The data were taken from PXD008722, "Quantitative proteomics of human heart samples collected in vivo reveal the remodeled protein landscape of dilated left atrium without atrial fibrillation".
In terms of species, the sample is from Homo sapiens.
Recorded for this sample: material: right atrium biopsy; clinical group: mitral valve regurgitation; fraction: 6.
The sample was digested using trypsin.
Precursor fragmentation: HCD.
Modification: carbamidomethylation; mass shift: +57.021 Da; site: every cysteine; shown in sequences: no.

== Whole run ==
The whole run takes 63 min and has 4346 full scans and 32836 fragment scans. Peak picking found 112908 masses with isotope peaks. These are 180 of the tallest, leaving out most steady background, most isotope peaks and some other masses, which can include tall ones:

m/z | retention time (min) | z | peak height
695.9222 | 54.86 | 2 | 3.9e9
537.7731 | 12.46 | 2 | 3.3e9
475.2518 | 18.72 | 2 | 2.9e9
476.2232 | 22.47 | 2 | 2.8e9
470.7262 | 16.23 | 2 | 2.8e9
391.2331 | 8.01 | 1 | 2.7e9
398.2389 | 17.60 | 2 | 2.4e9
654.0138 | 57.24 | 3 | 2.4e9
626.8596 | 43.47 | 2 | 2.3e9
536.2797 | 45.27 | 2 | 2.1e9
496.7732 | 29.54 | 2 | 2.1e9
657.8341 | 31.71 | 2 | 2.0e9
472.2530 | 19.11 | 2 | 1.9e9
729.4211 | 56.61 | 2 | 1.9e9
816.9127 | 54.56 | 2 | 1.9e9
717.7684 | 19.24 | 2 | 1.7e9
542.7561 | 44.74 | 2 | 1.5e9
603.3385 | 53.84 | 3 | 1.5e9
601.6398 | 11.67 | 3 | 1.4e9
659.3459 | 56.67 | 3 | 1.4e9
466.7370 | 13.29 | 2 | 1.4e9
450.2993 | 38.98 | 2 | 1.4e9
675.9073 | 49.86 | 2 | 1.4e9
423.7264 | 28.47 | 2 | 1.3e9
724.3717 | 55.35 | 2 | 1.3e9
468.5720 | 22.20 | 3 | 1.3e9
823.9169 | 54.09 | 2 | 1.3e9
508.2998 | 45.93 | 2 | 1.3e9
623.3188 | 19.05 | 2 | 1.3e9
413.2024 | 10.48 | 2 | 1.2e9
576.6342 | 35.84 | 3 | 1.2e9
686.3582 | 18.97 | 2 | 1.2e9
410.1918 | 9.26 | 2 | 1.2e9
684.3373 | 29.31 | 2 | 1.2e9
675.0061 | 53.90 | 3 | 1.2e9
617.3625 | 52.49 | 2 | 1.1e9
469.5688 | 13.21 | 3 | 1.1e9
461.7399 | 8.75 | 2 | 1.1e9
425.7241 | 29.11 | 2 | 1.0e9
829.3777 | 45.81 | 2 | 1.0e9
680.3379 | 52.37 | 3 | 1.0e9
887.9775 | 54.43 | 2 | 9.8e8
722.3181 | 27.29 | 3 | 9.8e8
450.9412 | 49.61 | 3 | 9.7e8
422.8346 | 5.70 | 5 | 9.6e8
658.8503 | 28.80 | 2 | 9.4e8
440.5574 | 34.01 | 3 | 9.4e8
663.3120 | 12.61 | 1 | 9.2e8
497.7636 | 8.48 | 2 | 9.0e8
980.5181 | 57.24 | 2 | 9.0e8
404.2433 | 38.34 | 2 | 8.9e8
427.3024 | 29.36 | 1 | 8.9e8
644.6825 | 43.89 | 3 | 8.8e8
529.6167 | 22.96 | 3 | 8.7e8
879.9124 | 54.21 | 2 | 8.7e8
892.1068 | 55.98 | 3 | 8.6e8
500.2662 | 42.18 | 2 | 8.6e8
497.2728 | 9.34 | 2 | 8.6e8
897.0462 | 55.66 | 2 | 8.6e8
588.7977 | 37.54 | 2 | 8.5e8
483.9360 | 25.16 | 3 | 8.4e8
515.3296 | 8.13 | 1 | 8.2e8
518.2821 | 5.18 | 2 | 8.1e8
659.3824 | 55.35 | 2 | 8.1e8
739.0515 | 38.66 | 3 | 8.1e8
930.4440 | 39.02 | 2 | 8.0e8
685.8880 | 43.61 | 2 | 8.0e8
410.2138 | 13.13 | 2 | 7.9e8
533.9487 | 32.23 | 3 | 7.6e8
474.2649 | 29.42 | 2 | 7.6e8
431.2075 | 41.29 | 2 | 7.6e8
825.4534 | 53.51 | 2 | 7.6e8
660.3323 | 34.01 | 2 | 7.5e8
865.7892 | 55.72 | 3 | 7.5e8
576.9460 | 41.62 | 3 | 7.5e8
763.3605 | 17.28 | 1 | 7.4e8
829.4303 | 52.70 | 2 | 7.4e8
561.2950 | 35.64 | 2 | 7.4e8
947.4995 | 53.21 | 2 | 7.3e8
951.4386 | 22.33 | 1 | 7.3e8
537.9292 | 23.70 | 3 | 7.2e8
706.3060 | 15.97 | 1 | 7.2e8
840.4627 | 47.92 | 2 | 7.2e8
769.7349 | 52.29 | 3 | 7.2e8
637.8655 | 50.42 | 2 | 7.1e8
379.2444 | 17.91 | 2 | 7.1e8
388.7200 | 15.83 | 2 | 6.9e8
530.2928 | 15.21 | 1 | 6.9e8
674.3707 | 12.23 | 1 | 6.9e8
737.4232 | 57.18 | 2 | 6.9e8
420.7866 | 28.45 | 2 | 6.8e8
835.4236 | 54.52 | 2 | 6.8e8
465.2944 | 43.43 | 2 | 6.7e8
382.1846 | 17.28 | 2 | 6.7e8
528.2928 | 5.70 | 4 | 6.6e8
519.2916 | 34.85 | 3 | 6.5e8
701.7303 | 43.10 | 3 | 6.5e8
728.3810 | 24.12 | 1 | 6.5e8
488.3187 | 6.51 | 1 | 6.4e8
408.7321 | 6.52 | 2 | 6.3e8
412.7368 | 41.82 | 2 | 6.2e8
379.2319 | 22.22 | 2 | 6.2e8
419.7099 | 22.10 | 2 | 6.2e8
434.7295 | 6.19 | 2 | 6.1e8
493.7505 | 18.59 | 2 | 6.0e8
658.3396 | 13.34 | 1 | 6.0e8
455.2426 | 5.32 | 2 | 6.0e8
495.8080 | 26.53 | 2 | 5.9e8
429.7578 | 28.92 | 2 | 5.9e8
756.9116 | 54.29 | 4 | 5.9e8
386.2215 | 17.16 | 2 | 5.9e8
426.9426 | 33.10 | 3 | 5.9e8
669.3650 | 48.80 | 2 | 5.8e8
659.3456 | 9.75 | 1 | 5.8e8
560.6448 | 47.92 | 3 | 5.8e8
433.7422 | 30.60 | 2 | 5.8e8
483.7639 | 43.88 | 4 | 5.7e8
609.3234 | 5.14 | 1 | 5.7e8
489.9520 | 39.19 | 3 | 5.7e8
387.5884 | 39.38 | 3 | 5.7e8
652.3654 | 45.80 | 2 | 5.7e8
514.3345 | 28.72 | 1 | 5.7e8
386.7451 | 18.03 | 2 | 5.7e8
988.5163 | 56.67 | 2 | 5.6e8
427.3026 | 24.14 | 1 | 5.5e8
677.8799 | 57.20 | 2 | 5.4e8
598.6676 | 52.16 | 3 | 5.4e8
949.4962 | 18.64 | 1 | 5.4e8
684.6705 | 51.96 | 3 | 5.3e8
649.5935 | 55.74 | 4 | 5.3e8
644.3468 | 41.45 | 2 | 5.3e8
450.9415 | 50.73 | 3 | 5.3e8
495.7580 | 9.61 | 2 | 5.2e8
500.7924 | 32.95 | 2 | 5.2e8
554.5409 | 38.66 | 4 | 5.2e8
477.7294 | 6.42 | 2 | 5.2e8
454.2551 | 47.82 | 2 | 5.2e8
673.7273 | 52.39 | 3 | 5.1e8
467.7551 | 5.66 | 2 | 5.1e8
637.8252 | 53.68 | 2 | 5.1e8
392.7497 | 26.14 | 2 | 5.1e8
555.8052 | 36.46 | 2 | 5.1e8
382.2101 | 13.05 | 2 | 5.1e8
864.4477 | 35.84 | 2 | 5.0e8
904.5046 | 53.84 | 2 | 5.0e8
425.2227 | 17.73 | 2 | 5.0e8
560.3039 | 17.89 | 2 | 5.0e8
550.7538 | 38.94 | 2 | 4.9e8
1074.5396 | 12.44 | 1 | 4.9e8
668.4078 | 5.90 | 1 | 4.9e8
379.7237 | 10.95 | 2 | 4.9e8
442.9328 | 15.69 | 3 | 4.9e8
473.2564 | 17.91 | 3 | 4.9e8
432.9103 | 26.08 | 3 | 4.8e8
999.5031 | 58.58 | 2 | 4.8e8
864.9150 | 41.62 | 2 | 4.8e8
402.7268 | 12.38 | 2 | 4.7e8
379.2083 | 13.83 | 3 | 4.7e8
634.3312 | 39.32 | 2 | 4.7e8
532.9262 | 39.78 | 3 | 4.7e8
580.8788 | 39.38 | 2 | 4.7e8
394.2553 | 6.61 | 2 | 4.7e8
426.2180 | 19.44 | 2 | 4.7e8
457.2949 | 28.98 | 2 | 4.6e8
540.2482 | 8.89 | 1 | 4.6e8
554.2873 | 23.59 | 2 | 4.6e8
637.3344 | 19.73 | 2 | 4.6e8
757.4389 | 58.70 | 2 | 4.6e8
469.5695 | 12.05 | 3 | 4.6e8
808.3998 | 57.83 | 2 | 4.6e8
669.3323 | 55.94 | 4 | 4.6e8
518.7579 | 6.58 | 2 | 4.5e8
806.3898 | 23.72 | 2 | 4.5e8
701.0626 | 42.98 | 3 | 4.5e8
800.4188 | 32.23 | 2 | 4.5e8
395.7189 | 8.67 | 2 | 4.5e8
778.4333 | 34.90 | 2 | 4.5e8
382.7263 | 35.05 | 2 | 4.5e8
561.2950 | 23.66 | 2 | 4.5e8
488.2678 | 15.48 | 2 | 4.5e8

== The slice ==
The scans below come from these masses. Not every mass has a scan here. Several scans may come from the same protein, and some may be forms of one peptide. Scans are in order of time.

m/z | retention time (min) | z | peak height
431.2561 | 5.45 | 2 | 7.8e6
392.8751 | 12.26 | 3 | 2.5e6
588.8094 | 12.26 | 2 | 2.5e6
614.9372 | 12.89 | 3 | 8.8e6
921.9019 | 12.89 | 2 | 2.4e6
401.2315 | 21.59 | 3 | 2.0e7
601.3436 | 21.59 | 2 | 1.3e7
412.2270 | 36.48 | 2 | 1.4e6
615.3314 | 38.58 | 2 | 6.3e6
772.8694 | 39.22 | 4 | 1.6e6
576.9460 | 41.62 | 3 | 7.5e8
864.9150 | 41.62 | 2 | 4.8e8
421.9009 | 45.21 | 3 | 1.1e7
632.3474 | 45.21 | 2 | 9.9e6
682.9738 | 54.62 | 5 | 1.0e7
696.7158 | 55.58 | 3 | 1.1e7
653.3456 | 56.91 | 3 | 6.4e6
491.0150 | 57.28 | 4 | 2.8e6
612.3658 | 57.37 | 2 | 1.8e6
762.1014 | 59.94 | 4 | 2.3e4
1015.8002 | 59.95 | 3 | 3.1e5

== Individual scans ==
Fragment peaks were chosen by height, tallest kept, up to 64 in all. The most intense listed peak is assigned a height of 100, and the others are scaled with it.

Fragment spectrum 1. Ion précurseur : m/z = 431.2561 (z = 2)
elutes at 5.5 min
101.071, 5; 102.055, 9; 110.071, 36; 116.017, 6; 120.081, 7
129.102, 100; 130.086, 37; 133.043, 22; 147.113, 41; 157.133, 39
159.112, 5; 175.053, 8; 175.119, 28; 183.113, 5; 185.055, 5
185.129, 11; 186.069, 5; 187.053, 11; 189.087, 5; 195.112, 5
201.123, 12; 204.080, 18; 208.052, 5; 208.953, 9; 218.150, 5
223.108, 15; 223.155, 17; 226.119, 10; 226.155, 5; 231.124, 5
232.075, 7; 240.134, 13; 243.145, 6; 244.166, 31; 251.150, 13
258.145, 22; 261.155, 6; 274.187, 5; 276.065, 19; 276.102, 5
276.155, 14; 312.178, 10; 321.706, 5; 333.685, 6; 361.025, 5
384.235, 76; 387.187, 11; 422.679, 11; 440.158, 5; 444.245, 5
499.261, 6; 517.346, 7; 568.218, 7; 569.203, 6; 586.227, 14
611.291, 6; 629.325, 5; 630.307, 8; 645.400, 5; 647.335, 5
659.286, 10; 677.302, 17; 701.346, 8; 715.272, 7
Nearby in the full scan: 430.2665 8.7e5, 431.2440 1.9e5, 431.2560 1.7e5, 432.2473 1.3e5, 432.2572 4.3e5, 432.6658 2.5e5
Proposed peptide: unidentified

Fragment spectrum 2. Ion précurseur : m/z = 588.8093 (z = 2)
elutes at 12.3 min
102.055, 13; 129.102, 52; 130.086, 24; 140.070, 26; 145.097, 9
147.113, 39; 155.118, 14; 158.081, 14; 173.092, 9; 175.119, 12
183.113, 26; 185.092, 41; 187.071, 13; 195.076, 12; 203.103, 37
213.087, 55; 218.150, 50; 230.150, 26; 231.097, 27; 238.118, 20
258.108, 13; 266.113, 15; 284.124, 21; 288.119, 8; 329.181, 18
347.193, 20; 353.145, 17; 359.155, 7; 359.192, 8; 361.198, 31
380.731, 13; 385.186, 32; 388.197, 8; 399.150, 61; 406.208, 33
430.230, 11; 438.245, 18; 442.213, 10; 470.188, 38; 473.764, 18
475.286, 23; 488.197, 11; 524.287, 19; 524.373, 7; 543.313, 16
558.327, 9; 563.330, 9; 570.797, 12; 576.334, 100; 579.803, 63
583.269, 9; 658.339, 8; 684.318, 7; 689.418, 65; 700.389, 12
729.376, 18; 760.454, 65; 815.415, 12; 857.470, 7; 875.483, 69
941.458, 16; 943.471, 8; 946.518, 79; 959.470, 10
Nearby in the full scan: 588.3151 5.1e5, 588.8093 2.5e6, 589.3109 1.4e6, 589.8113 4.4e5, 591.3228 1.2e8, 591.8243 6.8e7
Proposed peptide: ETADAITKEAK
How sure: 99%
Competing matches: none in contention
Protein: Receptor expression-enhancing protein 5 (REEP5, Q00765)
Assignments:
y1	147.113
y2	218.150
y3	347.193
y4	475.286
y5	576.334
y6	689.418
y7	760.454
y7^2	380.731
y8	875.483
y8^2	438.245
y9	946.518
y9^2	473.764
y10^2	524.287
b2	231.097
b5	488.197
b9	959.470
y1-18	129.102
y1-17	130.086
y3-18	329.181
y5-18	558.327
y8-18	857.470
b2-18	213.087
b3-18	284.124
b4-18	399.150
b5-18	470.188
b6-18	583.269
b7-18	684.318
b9-18	941.458
a1	102.055
a2	203.103
prec-18^2	579.803
int. TA-28	145.097
int. TA	173.092
int. AD	187.071
int. TK	230.150
int. ADA	258.108
int. TAD	288.119
int. TADA	359.155
int. TKE	359.192
int. TKEA	430.230

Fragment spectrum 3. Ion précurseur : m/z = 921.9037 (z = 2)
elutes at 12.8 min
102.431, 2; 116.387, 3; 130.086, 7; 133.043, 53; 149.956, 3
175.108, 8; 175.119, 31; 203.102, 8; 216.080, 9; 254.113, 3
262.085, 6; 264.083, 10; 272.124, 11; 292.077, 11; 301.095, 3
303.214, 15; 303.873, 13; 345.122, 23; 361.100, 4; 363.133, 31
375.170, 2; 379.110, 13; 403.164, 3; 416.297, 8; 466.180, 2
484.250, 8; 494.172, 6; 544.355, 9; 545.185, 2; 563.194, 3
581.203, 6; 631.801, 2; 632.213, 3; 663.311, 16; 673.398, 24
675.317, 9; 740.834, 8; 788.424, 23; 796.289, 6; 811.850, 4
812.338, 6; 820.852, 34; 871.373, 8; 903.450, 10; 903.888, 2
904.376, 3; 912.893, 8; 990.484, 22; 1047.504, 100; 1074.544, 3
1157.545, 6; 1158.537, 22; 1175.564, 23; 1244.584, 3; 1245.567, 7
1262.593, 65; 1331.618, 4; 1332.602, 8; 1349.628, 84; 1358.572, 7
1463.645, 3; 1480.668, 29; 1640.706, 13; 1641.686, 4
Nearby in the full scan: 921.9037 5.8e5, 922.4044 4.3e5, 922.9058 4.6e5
Proposed peptide: TTCMSSQGSDDEQIKR
How sure: 99%
Competing matches: none in contention
Protein: Septin-10 (SEPTIN10, Q9P0V9)
Assignments:
y1	175.119
y2	303.214
y3	416.297
y4	544.355
y5	673.398
y6	788.424
y7	903.450
y8	990.484
y9	1047.504
y10	1175.564
y11	1262.593
y11^2	631.801
y12	1349.628
y12^2	675.317
y13	1480.668
y13^2	740.834
y14	1640.706
y14^2	820.852
y15^2	871.373
b2	203.102
b3	363.133
b4	494.172
b5	581.203
b7	796.289
y10-18	1157.545
y10-17	1158.537
y11-18	1244.584
y11-17	1245.567
y12-18	1331.618
y12-17	1332.602
y13-17	1463.645
y14-18^2	811.850
y14-17^2	812.338
b3-18	345.122
b5-18	563.194
a2	175.108
a4	466.180
prec-18^2	912.893
int. TC	262.085
int. CM-28	264.083
int. CM	292.077
int. CMS-18	361.100
int. CMS	379.110
imm C(cam)	133.043

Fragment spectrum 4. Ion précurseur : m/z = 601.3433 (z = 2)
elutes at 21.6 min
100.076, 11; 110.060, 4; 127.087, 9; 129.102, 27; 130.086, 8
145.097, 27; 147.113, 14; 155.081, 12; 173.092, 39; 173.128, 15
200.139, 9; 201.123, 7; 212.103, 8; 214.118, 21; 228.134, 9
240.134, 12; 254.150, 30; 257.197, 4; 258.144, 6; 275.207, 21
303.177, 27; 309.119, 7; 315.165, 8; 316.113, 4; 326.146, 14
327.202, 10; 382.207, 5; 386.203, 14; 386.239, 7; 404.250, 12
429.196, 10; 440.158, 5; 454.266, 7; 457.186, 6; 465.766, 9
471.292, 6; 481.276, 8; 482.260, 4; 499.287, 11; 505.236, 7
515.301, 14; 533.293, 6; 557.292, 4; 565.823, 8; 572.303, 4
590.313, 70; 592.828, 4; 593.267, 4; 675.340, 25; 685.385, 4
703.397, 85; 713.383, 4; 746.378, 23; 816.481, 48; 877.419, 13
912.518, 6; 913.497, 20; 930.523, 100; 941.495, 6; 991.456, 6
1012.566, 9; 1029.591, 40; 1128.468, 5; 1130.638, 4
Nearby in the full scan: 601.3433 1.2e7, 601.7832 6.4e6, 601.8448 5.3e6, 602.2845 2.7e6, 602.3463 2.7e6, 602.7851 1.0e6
Proposed peptide: ATVNLLGEEKK
How sure: 99%
Competing matches: none in contention
Protein: Receptor expression-enhancing protein 5 (REEP5, Q00765)
Assignments:
y1	147.113
y2	275.207
y3	404.250
y4	533.293
y5	590.313
y6	703.397
y7	816.481
y8	930.523
y8^2	465.766
y9	1029.591
y9^2	515.301
y10	1130.638
y10^2	565.823
b2	173.092
b4	386.203
b5	499.287
y1-18	129.102
y1-17	130.086
y2-18	257.197
y3-18	386.239
y5-18	572.303
y6-18	685.385
y8-18	912.518
y8-17	913.497
y9-17	1012.566
b2-18	155.081
b3-18	254.150
b5-18	481.276
b5-17	482.260
a2	145.097
a5	471.292
prec-17^2	592.828
int. TV-28	173.128
int. NL-28	200.139
int. TV	201.123
int. VN	214.118
int. NL	228.134
int. EK-18	240.134
int. EK	258.144
int. TVN	315.165
int. GEE	316.113
int. VNL	327.202
int. LGEE	429.196

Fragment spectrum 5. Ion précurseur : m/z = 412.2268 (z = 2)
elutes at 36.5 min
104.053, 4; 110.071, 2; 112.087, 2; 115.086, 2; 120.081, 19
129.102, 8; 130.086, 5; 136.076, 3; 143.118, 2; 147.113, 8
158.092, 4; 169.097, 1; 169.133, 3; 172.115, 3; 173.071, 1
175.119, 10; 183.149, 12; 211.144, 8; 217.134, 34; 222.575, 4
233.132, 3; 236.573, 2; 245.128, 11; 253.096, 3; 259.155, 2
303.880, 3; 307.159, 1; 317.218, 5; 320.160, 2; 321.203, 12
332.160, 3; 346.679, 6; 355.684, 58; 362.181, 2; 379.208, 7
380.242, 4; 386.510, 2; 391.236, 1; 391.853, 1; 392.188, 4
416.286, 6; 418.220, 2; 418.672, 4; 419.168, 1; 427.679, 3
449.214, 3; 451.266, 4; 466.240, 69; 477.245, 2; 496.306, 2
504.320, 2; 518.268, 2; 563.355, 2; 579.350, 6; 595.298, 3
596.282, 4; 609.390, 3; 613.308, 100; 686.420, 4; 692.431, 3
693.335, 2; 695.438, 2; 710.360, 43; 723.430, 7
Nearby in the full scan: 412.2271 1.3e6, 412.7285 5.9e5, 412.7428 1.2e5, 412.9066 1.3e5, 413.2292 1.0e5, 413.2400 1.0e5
Proposed peptide: LPFSGFR
How sure: 99%
Competing matches: none in contention
Protein: m7GpppX diphosphatase (DCPS, Q96C86)
Assignments:
y1	175.119
y3	379.208
y4	466.240
y5	613.308
y5^2	307.159
y6	710.360
y6^2	355.684
b2	211.144
y1-17	158.092
y3-17	362.181
y4-17	449.214
y5-18	595.298
y5-17	596.282
y6-17	693.335
y6-18^2	346.679
a2	183.149
int. PF-28	217.134
int. PF	245.128
int. PFS	332.160
imm R-17	112.087
imm F	120.081

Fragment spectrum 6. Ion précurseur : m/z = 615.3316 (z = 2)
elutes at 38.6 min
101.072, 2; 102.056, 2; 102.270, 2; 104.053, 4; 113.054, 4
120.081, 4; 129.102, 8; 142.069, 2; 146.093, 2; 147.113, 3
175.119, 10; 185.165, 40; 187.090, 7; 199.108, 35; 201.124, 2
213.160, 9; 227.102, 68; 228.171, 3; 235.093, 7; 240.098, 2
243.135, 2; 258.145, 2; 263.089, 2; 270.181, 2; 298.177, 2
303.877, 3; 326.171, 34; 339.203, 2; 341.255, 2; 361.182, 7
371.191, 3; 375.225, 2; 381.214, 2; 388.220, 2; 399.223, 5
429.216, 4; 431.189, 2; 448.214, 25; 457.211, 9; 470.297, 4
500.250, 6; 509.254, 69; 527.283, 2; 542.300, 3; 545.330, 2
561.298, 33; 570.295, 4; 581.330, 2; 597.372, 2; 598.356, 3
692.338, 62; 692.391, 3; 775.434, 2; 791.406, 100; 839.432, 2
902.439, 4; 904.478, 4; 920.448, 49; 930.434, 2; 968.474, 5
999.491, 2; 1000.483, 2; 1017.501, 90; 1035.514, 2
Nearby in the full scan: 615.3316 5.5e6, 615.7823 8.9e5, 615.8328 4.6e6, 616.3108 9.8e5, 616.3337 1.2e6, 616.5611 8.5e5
Proposed peptide: LVPEVMLSGER
How sure: 99%
Competing matches: none in contention
Protein: Integrin alpha-7 (ITGA7, Q13683)
Assignments:
y1	175.119
y3	361.182
y4	448.214
y5	561.298
y6	692.338
y7	791.406
y8	920.448
y9	1017.501
y9^2	509.254
b2	213.160
y4-17	431.189
y8-18	902.439
y9-18	999.491
y9-17	1000.483
y9-18^2	500.250
a2	185.165
int. PE-28	199.108
int. LS	201.124
int. PE	227.102
int. LSG	258.145
int. VPE	326.171
int. PEVM	457.211
int. PEVML	570.295
imm E	102.056
imm M	104.053

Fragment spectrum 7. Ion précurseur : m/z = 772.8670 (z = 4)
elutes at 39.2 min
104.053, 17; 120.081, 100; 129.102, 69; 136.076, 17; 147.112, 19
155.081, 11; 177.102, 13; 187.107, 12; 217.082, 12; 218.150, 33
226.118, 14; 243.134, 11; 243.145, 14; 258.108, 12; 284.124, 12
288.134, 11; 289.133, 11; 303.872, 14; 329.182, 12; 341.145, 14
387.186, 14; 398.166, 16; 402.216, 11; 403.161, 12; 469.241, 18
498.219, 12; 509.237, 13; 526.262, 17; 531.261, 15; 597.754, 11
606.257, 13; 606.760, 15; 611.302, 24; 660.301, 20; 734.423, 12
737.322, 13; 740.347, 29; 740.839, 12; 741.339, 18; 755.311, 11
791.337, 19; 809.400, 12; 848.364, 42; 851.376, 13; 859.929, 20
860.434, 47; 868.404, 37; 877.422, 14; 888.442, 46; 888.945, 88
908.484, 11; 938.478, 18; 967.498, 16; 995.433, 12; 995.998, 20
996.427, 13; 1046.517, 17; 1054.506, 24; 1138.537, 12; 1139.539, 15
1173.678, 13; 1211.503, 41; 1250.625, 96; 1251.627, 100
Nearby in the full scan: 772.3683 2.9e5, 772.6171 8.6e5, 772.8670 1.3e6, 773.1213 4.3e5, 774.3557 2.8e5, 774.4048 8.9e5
Proposed peptide: CKLEEMGFTDVGPEN(+0.98)KPVSVQETYEAK picked at isotope +2
How sure: 85%
Competing matches: none of these (15%)
Protein: Septin-10 (SEPTIN10, Q9P0V9)
Assignments:
y1	147.112
y2	218.150
y5	611.302
y6	740.347
y7	868.404
y9	1054.506
y11	1250.625
y15^2	860.434
y16^2	888.945
y17^2	938.478
y19^2	1046.517
b2	289.133
b3	402.216
b4	531.261
b5	660.301
b6	791.337
b7	848.364
b8	995.433
b8^2	498.219
b10	1211.503
b10^2	606.257
y1-18	129.102
y3-18	329.182
y7-17	851.376
y21-18^2	1139.539
int. GP	155.081
int. VS	187.107
int. TD	217.082
int. LE	243.134
int. QE	258.108
int. GPE	284.124
imm M	104.053
imm F	120.081
imm Y	136.076
b10^2 M+1	606.760
y11 M+1	1251.627

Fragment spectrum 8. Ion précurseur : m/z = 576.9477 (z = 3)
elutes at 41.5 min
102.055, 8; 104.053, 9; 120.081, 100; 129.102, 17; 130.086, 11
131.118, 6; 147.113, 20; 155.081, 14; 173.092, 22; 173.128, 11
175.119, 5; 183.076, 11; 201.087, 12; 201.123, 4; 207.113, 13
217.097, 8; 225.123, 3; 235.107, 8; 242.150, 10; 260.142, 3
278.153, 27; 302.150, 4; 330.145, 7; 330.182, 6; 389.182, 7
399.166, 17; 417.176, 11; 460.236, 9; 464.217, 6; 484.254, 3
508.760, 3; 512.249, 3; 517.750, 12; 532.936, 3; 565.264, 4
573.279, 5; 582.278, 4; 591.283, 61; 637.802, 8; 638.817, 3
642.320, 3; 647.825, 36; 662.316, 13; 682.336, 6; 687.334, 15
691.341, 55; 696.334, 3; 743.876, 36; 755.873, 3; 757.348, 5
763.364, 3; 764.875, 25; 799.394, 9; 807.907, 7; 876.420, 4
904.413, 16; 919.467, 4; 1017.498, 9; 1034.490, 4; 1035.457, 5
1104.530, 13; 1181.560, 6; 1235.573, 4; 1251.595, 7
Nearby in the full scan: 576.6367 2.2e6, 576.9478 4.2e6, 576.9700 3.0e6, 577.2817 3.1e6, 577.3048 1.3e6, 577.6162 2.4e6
Proposed peptide: EAFSLFDRTPTGEMK
How sure: 99%
Competing matches: none in contention
Protein: Myosin light chain 4 (MYL4, P12829)
Assignments:
y1	147.113
y2	278.153
y4	464.217
y5	565.264
y6	662.316
y7	763.364
y8	919.467
y8^2	460.236
y9	1034.490
y9^2	517.750
y10	1181.560
y10^2	591.283
y11^2	647.825
y12^2	691.341
y13^2	764.875
b2	201.087
y1-18	129.102
y1-17	130.086
y2-18	260.142
y3-18	389.182
y10-18^2	582.278
y11-18^2	638.817
y12-18^2	682.336
y13-18^2	755.873
b2-18	183.076
b3-18	330.145
b4-18	417.176
a1	102.055
a2	173.092
int. SL-28	173.128
int. SL	201.123
int. FS-28	207.113
int. FS-18	217.097
int. FS	235.107
imm M	104.053
imm F	120.081

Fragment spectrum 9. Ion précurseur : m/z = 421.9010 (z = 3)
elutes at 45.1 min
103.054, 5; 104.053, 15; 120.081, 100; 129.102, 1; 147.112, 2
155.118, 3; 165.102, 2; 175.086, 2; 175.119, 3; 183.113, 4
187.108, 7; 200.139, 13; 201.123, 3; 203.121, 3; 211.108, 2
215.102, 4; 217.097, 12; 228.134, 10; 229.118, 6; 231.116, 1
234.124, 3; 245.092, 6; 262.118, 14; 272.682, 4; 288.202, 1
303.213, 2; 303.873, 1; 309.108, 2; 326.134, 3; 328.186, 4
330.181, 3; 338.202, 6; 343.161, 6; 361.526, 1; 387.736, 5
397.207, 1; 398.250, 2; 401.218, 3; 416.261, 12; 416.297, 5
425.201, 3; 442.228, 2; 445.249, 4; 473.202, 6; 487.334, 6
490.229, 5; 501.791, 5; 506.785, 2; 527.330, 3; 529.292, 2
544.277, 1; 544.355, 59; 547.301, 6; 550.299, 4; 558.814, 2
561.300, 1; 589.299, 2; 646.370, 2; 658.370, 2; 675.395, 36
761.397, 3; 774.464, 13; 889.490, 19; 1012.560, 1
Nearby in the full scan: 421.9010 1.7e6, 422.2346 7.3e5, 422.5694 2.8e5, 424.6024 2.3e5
Proposed peptide: FNLDVMGALRK
How sure: 99%
Competing matches: none in contention
Protein: Integrin alpha-7 (ITGA7, Q13683)
Assignments:
y1	147.112
y2	303.213
y3	416.297
y4	487.334
y5	544.355
y5^2	272.682
y6	675.395
y6^2	338.202
y7	774.464
y7^2	387.736
y8	889.490
y8^2	445.249
y9^2	501.791
y10^2	558.814
b2	262.118
b4	490.229
b5	589.299
y1-18	129.102
y3-17^2	200.139
y5-17	527.330
y6-17	658.370
b2-17	245.092
b4-17	473.202
a2	234.124
a5	561.300
int. DV-28	187.108
int. LD-28	201.123
int. VM-28	203.121
int. DV	215.102
int. NL	228.134
int. LD	229.118
int. VM	231.116
int. LDV	328.186
int. NLD	343.161
int. GALR	398.250
int. NLDV	442.228
imm M	104.053
imm F	120.081

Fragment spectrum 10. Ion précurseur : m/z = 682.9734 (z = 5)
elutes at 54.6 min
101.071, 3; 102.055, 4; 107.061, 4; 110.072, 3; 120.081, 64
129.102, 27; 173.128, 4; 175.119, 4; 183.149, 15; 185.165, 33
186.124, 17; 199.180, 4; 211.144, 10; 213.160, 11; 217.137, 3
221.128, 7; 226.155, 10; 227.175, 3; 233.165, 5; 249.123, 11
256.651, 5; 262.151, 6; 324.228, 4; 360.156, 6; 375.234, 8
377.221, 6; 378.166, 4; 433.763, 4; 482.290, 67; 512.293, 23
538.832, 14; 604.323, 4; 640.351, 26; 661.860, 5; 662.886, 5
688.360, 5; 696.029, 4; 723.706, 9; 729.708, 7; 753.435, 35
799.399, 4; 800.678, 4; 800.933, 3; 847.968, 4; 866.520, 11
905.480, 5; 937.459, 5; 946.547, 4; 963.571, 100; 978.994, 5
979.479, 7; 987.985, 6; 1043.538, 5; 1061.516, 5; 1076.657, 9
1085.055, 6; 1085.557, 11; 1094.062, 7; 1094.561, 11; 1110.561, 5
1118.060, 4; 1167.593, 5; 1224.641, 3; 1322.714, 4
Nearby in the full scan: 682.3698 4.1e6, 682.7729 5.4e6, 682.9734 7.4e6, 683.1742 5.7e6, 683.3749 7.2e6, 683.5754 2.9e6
Proposed peptide: VLGKPKPEEMNVKMLDFETFLPILQHISR picked at isotope +1
How sure: 99%
Competing matches: none in contention
Protein: Myosin light chain 4 (MYL4, P12829)
Assignments:
y1	175.119
y2	262.151
y3	375.234
y4	512.293
y4^2	256.651
y5	640.351
y6	753.435
y6^2	377.221
y7	866.520
y7^2	433.763
y8	963.571
y8^2	482.290
y9	1076.657
y9^2	538.832
y11^2	662.886
b2	213.160
b12	1322.714
b12^2	661.860
b15^2	847.968
b16^2	905.480
b18^2	1043.538
b18^3	696.029
b19^2	1094.062
b19^3	729.708
b20^2	1167.593
y8-17	946.547
b19-18^2	1085.055
b19-17^2	1085.557
a2	185.165
int. LP-28	183.149
int. GK	186.124
int. IL-28	199.180
int. LP	211.144
int. TF-28	221.128
int. KP	226.155
int. IL	227.175
int. TF	249.123
int. LPI	324.228
int. MLD	360.156
int. FET	378.166
imm Q	101.071
imm E	102.055
imm H	110.072
imm F	120.081
b19^2 M+1	1094.561

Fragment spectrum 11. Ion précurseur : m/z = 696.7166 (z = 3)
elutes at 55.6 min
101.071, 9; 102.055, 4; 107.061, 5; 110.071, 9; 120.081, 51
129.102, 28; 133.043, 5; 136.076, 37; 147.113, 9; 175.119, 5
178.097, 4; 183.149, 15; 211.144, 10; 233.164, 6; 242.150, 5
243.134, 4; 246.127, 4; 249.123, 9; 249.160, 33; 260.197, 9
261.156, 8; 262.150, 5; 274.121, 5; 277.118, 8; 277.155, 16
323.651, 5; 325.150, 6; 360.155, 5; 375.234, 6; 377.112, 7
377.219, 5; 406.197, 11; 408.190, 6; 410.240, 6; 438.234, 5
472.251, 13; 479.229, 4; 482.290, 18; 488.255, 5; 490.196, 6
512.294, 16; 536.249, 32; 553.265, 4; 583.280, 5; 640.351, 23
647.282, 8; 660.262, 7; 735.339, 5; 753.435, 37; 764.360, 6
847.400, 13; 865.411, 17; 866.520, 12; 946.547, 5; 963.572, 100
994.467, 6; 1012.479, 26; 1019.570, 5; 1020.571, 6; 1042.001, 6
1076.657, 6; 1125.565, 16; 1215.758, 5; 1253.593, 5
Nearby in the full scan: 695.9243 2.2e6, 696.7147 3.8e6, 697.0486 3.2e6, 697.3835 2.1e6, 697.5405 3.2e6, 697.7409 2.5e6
Proposed peptide: KMLDFETFLPILQHISR
How sure: 99%
Competing matches: none in contention
Protein: Myosin light chain 4 (MYL4, P12829)
Assignments:
y1	175.119
y2	262.150
y3	375.234
y4	512.294
y5	640.351
y6	753.435
y6^2	377.219
y7	866.520
y8	963.572
y8^2	482.290
y9	1076.657
b4	488.255
b6	764.360
b7	865.411
b8	1012.479
b9	1125.565
y8-17	946.547
b7-18	847.400
b8-18	994.467
int. LP-28	183.149
int. LP	211.144
int. LQ	242.150
int. TF	249.123
int. FE	277.118
imm Q	101.071
imm E	102.055
imm H	110.071
imm F	120.081

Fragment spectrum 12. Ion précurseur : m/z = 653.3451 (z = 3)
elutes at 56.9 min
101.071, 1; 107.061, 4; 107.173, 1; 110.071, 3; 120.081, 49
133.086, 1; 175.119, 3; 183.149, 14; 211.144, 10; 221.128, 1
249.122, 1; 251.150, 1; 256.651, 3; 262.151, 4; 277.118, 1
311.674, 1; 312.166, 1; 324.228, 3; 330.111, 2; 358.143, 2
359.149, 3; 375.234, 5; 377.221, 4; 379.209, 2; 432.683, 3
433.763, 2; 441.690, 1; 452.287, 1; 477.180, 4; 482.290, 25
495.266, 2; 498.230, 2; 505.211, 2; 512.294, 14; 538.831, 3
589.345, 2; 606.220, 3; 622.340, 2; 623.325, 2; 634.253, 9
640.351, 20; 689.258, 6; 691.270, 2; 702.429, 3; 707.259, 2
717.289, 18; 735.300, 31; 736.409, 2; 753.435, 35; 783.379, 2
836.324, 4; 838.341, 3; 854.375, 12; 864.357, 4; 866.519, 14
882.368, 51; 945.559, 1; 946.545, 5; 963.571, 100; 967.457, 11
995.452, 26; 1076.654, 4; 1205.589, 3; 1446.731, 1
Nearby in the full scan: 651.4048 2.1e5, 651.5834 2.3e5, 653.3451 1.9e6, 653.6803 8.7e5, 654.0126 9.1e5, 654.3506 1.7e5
Relative to scan 11, the neutral mass is about 130.11 Da lighter. The peaks in common include that scan's y4, y5, y6, y6^2, y7, y8, y8^2 and y9. Moved by the same mass: that scan's b4 to 358.143 (b3 here), b6 to 634.253 (b5 here), b7 to 735.300 (b6 here), b8 to 882.368 (b7 here), b9 to 995.452 (b8 here).
Proposed peptide: M(+15.99)LD(-18.01)FETFLPILQHISR
How sure: 80%
Competing matches: none of these (20%)
Protein: Myosin light chain 4 (MYL4, P12829), if the peptide is right
Assignments:
y1	175.119
y2	262.151
y3	375.234
y4	512.294
y4^2	256.651
y5	640.351
y6	753.435
y6^2	377.221
y7	866.519
y7^2	433.763
y8	963.571
y8^2	482.290
y9	1076.654
y9^2	538.831
b3	358.143
b4	505.211
b5	634.253
b6	735.300
b7	882.368
b8	995.452
b10	1205.589
b12	1446.731
y4-17	495.266
y5-18	622.340
y5-17	623.325
y5-18^2	311.674
y5-17^2	312.166
y6-17	736.409
y8-18	945.559
y8-17	946.545
b6-18	717.289
b7-18	864.357
a7	854.375
a8	967.457
int. LP-28	183.149
int. LP	211.144
int. TF-28	221.128
int. TF	249.122
int. HI	251.150
int. FE	277.118
int. LPI	324.228
int. LQH	379.209
int. PILQ	452.287
int. PILQH	589.345
int. PILQHI	702.429
imm Q	101.071
imm H	110.071
imm F	120.081

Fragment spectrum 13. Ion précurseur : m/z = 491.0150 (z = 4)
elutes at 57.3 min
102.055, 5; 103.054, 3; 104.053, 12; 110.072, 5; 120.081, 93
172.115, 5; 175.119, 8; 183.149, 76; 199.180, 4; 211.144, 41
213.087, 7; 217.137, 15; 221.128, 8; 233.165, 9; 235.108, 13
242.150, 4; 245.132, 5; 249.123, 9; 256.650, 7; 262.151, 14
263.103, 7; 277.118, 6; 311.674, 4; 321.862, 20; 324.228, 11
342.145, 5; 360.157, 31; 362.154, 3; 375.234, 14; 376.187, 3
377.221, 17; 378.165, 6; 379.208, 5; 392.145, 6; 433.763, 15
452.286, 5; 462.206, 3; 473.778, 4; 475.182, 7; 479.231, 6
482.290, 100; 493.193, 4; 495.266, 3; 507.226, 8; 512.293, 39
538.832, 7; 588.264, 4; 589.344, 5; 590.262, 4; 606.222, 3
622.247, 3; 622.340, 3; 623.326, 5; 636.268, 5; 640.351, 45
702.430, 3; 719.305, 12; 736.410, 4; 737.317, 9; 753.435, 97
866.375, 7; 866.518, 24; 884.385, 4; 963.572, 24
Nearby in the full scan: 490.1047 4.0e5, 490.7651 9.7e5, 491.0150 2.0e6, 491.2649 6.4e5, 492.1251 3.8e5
Proposed peptide: MLDFETFLPILQHISR picked at isotope +1
How sure: 99%
Competing matches: none in contention
Protein: Myosin light chain 4 (MYL4, P12829)
Assignments:
y1	175.119
y2	262.151
y3	375.234
y4	512.293
y4^2	256.650
y5	640.351
y6	753.435
y6^2	377.221
y7	866.518
y7^2	433.763
y8	963.572
y8^2	482.290
y8^3	321.862
y9^2	538.832
b2	245.132
b3	360.157
b4	507.226
b5	636.268
b6	737.317
b7	884.385
y4-17	495.266
y5-18	622.340
y5-17	623.326
y5-18^2	311.674
y6-17	736.410
y8-17^2	473.778
b3-18	342.145
b6-18	719.305
b7-18	866.375
a2	217.137
a4	479.231
int. LP-28	183.149
int. LP	211.144
int. TF-28	221.128
int. DF-28	235.108
int. LQ	242.150
int. TF	249.123
int. DF	263.103
int. FE	277.118
int. LPI	324.228
int. LDF	376.187
int. FET	378.165
int. LQH	379.208
int. DFE	392.145
int. PILQ	452.286
int. DFET	493.193
int. PILQH	589.344
int. PILQHI	702.430
imm E	102.055
imm M	104.053
imm H	110.072
imm F	120.081

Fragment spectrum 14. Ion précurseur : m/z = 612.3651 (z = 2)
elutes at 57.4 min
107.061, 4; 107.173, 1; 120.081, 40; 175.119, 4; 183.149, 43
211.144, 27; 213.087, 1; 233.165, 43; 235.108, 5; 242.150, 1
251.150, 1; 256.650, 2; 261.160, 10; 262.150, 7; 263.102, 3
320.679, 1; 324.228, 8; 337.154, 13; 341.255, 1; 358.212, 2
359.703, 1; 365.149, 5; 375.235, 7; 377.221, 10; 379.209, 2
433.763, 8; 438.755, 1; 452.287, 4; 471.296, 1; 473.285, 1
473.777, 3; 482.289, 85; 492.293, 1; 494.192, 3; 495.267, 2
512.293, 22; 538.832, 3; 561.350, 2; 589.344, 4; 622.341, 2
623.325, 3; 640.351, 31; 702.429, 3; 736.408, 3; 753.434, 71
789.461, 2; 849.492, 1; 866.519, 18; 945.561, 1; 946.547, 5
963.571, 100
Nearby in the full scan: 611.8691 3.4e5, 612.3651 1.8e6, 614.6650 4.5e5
Relative to scan 11, the neutral mass is about 864.41 Da lighter. Recurring here: scan 11's y3, y4, y5, y6, y6^2, y7, y8 and y8^2. Shifted by that mass: that scan's b9 to 261.160 (b2 here).
Proposed peptide: FLPILQHISR
How sure: 99%
Competing matches: none in contention
Protein: Myosin light chain 4 (MYL4, P12829)
Assignments:
y1	175.119
y2	262.150
y3	375.235
y4	512.293
y5	640.351
y5^2	320.679
y6	753.434
y6^2	377.221
y7	866.519
y7^2	433.763
y8	963.571
y8^2	482.289
y9^2	538.832
b2	261.160
b3	358.212
b4	471.296
b7	849.492
y4-17	495.267
y5-18	622.341
y5-17	623.325
y6-17	736.408
y8-17	946.547
y8-17^2	473.777
b8-17	945.561
b8-17^2	473.285
a2	233.165
int. LP-28	183.149
int. LP	211.144
int. LQ	242.150
int. HI	251.150
int. LPI	324.228
int. LQH	379.209
int. PILQ	452.287
int. ILQH	492.293
int. PILQH	589.344
int. PILQHI	702.429
imm F	120.081

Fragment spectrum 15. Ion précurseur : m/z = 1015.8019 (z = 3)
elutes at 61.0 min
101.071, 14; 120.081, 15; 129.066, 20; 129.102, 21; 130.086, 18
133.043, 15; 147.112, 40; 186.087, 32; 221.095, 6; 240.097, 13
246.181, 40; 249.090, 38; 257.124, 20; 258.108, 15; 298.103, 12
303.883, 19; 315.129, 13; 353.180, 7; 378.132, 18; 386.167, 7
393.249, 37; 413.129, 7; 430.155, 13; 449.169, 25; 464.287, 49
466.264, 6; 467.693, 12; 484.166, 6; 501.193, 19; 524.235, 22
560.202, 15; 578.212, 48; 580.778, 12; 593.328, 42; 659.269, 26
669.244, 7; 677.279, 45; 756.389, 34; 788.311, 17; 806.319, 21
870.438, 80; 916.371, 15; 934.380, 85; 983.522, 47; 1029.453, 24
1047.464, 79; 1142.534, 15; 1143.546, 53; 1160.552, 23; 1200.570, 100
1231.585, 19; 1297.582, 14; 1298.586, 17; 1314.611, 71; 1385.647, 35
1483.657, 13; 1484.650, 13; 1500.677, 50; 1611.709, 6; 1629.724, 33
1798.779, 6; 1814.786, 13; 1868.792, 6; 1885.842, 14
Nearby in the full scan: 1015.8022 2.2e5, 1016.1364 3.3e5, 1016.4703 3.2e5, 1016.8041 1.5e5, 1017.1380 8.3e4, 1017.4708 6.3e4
Proposed peptide: M(+15.99)TEAEVEQLLAGQEDANGCINYEAFVK
How sure: 99%
Competing matches: none in contention
Protein: Myosin light chain 4 (MYL4, P12829)
Assignments:
y1	147.112
y2	246.181
y3	393.249
y4	464.287
y5	593.328
y6	756.389
y7	870.438
y8	983.522
y9	1143.546
y10	1200.570
y11	1314.611
y12	1385.647
y13	1500.677
y14	1629.724
y16	1814.786
y17	1885.842
b2	249.090
b3	378.132
b4	449.169
b5	578.212
b6	677.279
b7	806.319
b8	934.380
b9	1047.464
b10	1160.552
b11	1231.585
y1-18	129.102
y1-17	130.086
y11-17	1297.582
y13-17	1483.657
y14-18	1611.709
y17-17	1868.792
b5-18	560.202
b6-18	659.269
b7-18	788.311
b8-18	916.371
b9-18	1029.453
b10-18	1142.534
a2	221.095
int. AG	129.066
int. GQ	186.087
int. EQ-18	240.097
int. AGQ	257.124
int. EQ	258.108
int. GQE	315.129
int. AGQE	386.167
int. GQED	430.155
imm Q	101.071
imm F	120.081
imm C(cam)	133.043
y11-17 M+1	1298.586
y13-17 M+1	1484.650

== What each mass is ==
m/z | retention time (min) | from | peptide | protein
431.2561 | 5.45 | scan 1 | unknown | -
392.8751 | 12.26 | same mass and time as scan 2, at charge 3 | ETADAITKEAK | REEP5
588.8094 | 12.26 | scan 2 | ETADAITKEAK | REEP5
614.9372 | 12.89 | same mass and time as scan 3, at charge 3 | TTCMSSQGSDDEQIKR | SEPTIN10
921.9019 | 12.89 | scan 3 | TTCMSSQGSDDEQIKR | SEPTIN10
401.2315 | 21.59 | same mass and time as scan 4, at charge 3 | ATVNLLGEEKK | REEP5
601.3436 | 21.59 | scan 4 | ATVNLLGEEKK | REEP5
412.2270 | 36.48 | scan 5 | LPFSGFR | DCPS
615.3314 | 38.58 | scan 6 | LVPEVMLSGER | ITGA7
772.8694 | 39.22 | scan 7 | CKLEEMGFTDVGPEN(+0.98)KPVSVQETYEAK picked at isotope +2 | SEPTIN10
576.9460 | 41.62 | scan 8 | EAFSLFDRTPTGEMK | MYL4
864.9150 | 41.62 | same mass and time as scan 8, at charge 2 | EAFSLFDRTPTGEMK | MYL4
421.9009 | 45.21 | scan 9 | FNLDVMGALRK | ITGA7
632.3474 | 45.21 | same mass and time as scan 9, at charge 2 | FNLDVMGALRK | ITGA7
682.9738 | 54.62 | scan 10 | VLGKPKPEEMNVKMLDFETFLPILQHISR picked at isotope +1 | MYL4
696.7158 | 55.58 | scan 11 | KMLDFETFLPILQHISR | MYL4
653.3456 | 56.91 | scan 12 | M(+15.99)LD(-18.01)FETFLPILQHISR (uncertain) | MYL4, if the peptide is right
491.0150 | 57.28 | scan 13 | MLDFETFLPILQHISR picked at isotope +1 | MYL4
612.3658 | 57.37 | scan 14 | FLPILQHISR | MYL4
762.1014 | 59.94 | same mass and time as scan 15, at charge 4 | M(+15.99)TEAEVEQLLAGQEDANGCINYEAFVK | MYL4
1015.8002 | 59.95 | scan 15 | M(+15.99)TEAEVEQLLAGQEDANGCINYEAFVK | MYL4

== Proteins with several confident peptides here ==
- Scans 2 and 4: 2 peptides of Receptor expression-enhancing protein 5 (REEP5, Q00765). These scans cover residues 165-175 and 177-187 of its 189 residues.
- Scans 3 and 7: 2 peptides of Septin-10 (SEPTIN10, Q9P0V9). These scans cover residues 20-35 and 325-351 of its 454 residues.
- Scans 6 and 9: 2 peptides of Integrin alpha-7 (ITGA7, Q13683). These scans cover residues 34-44 and 349-359 of its 1181 residues.
- Scans 8, 10, 11, 13, 14 and 15: 6 peptides of Myosin light chain 4 (MYL4, P12829). These scans cover residues 58-72, 97-125 and 166-192 of its 197 residues. Scan 12 may belong here too.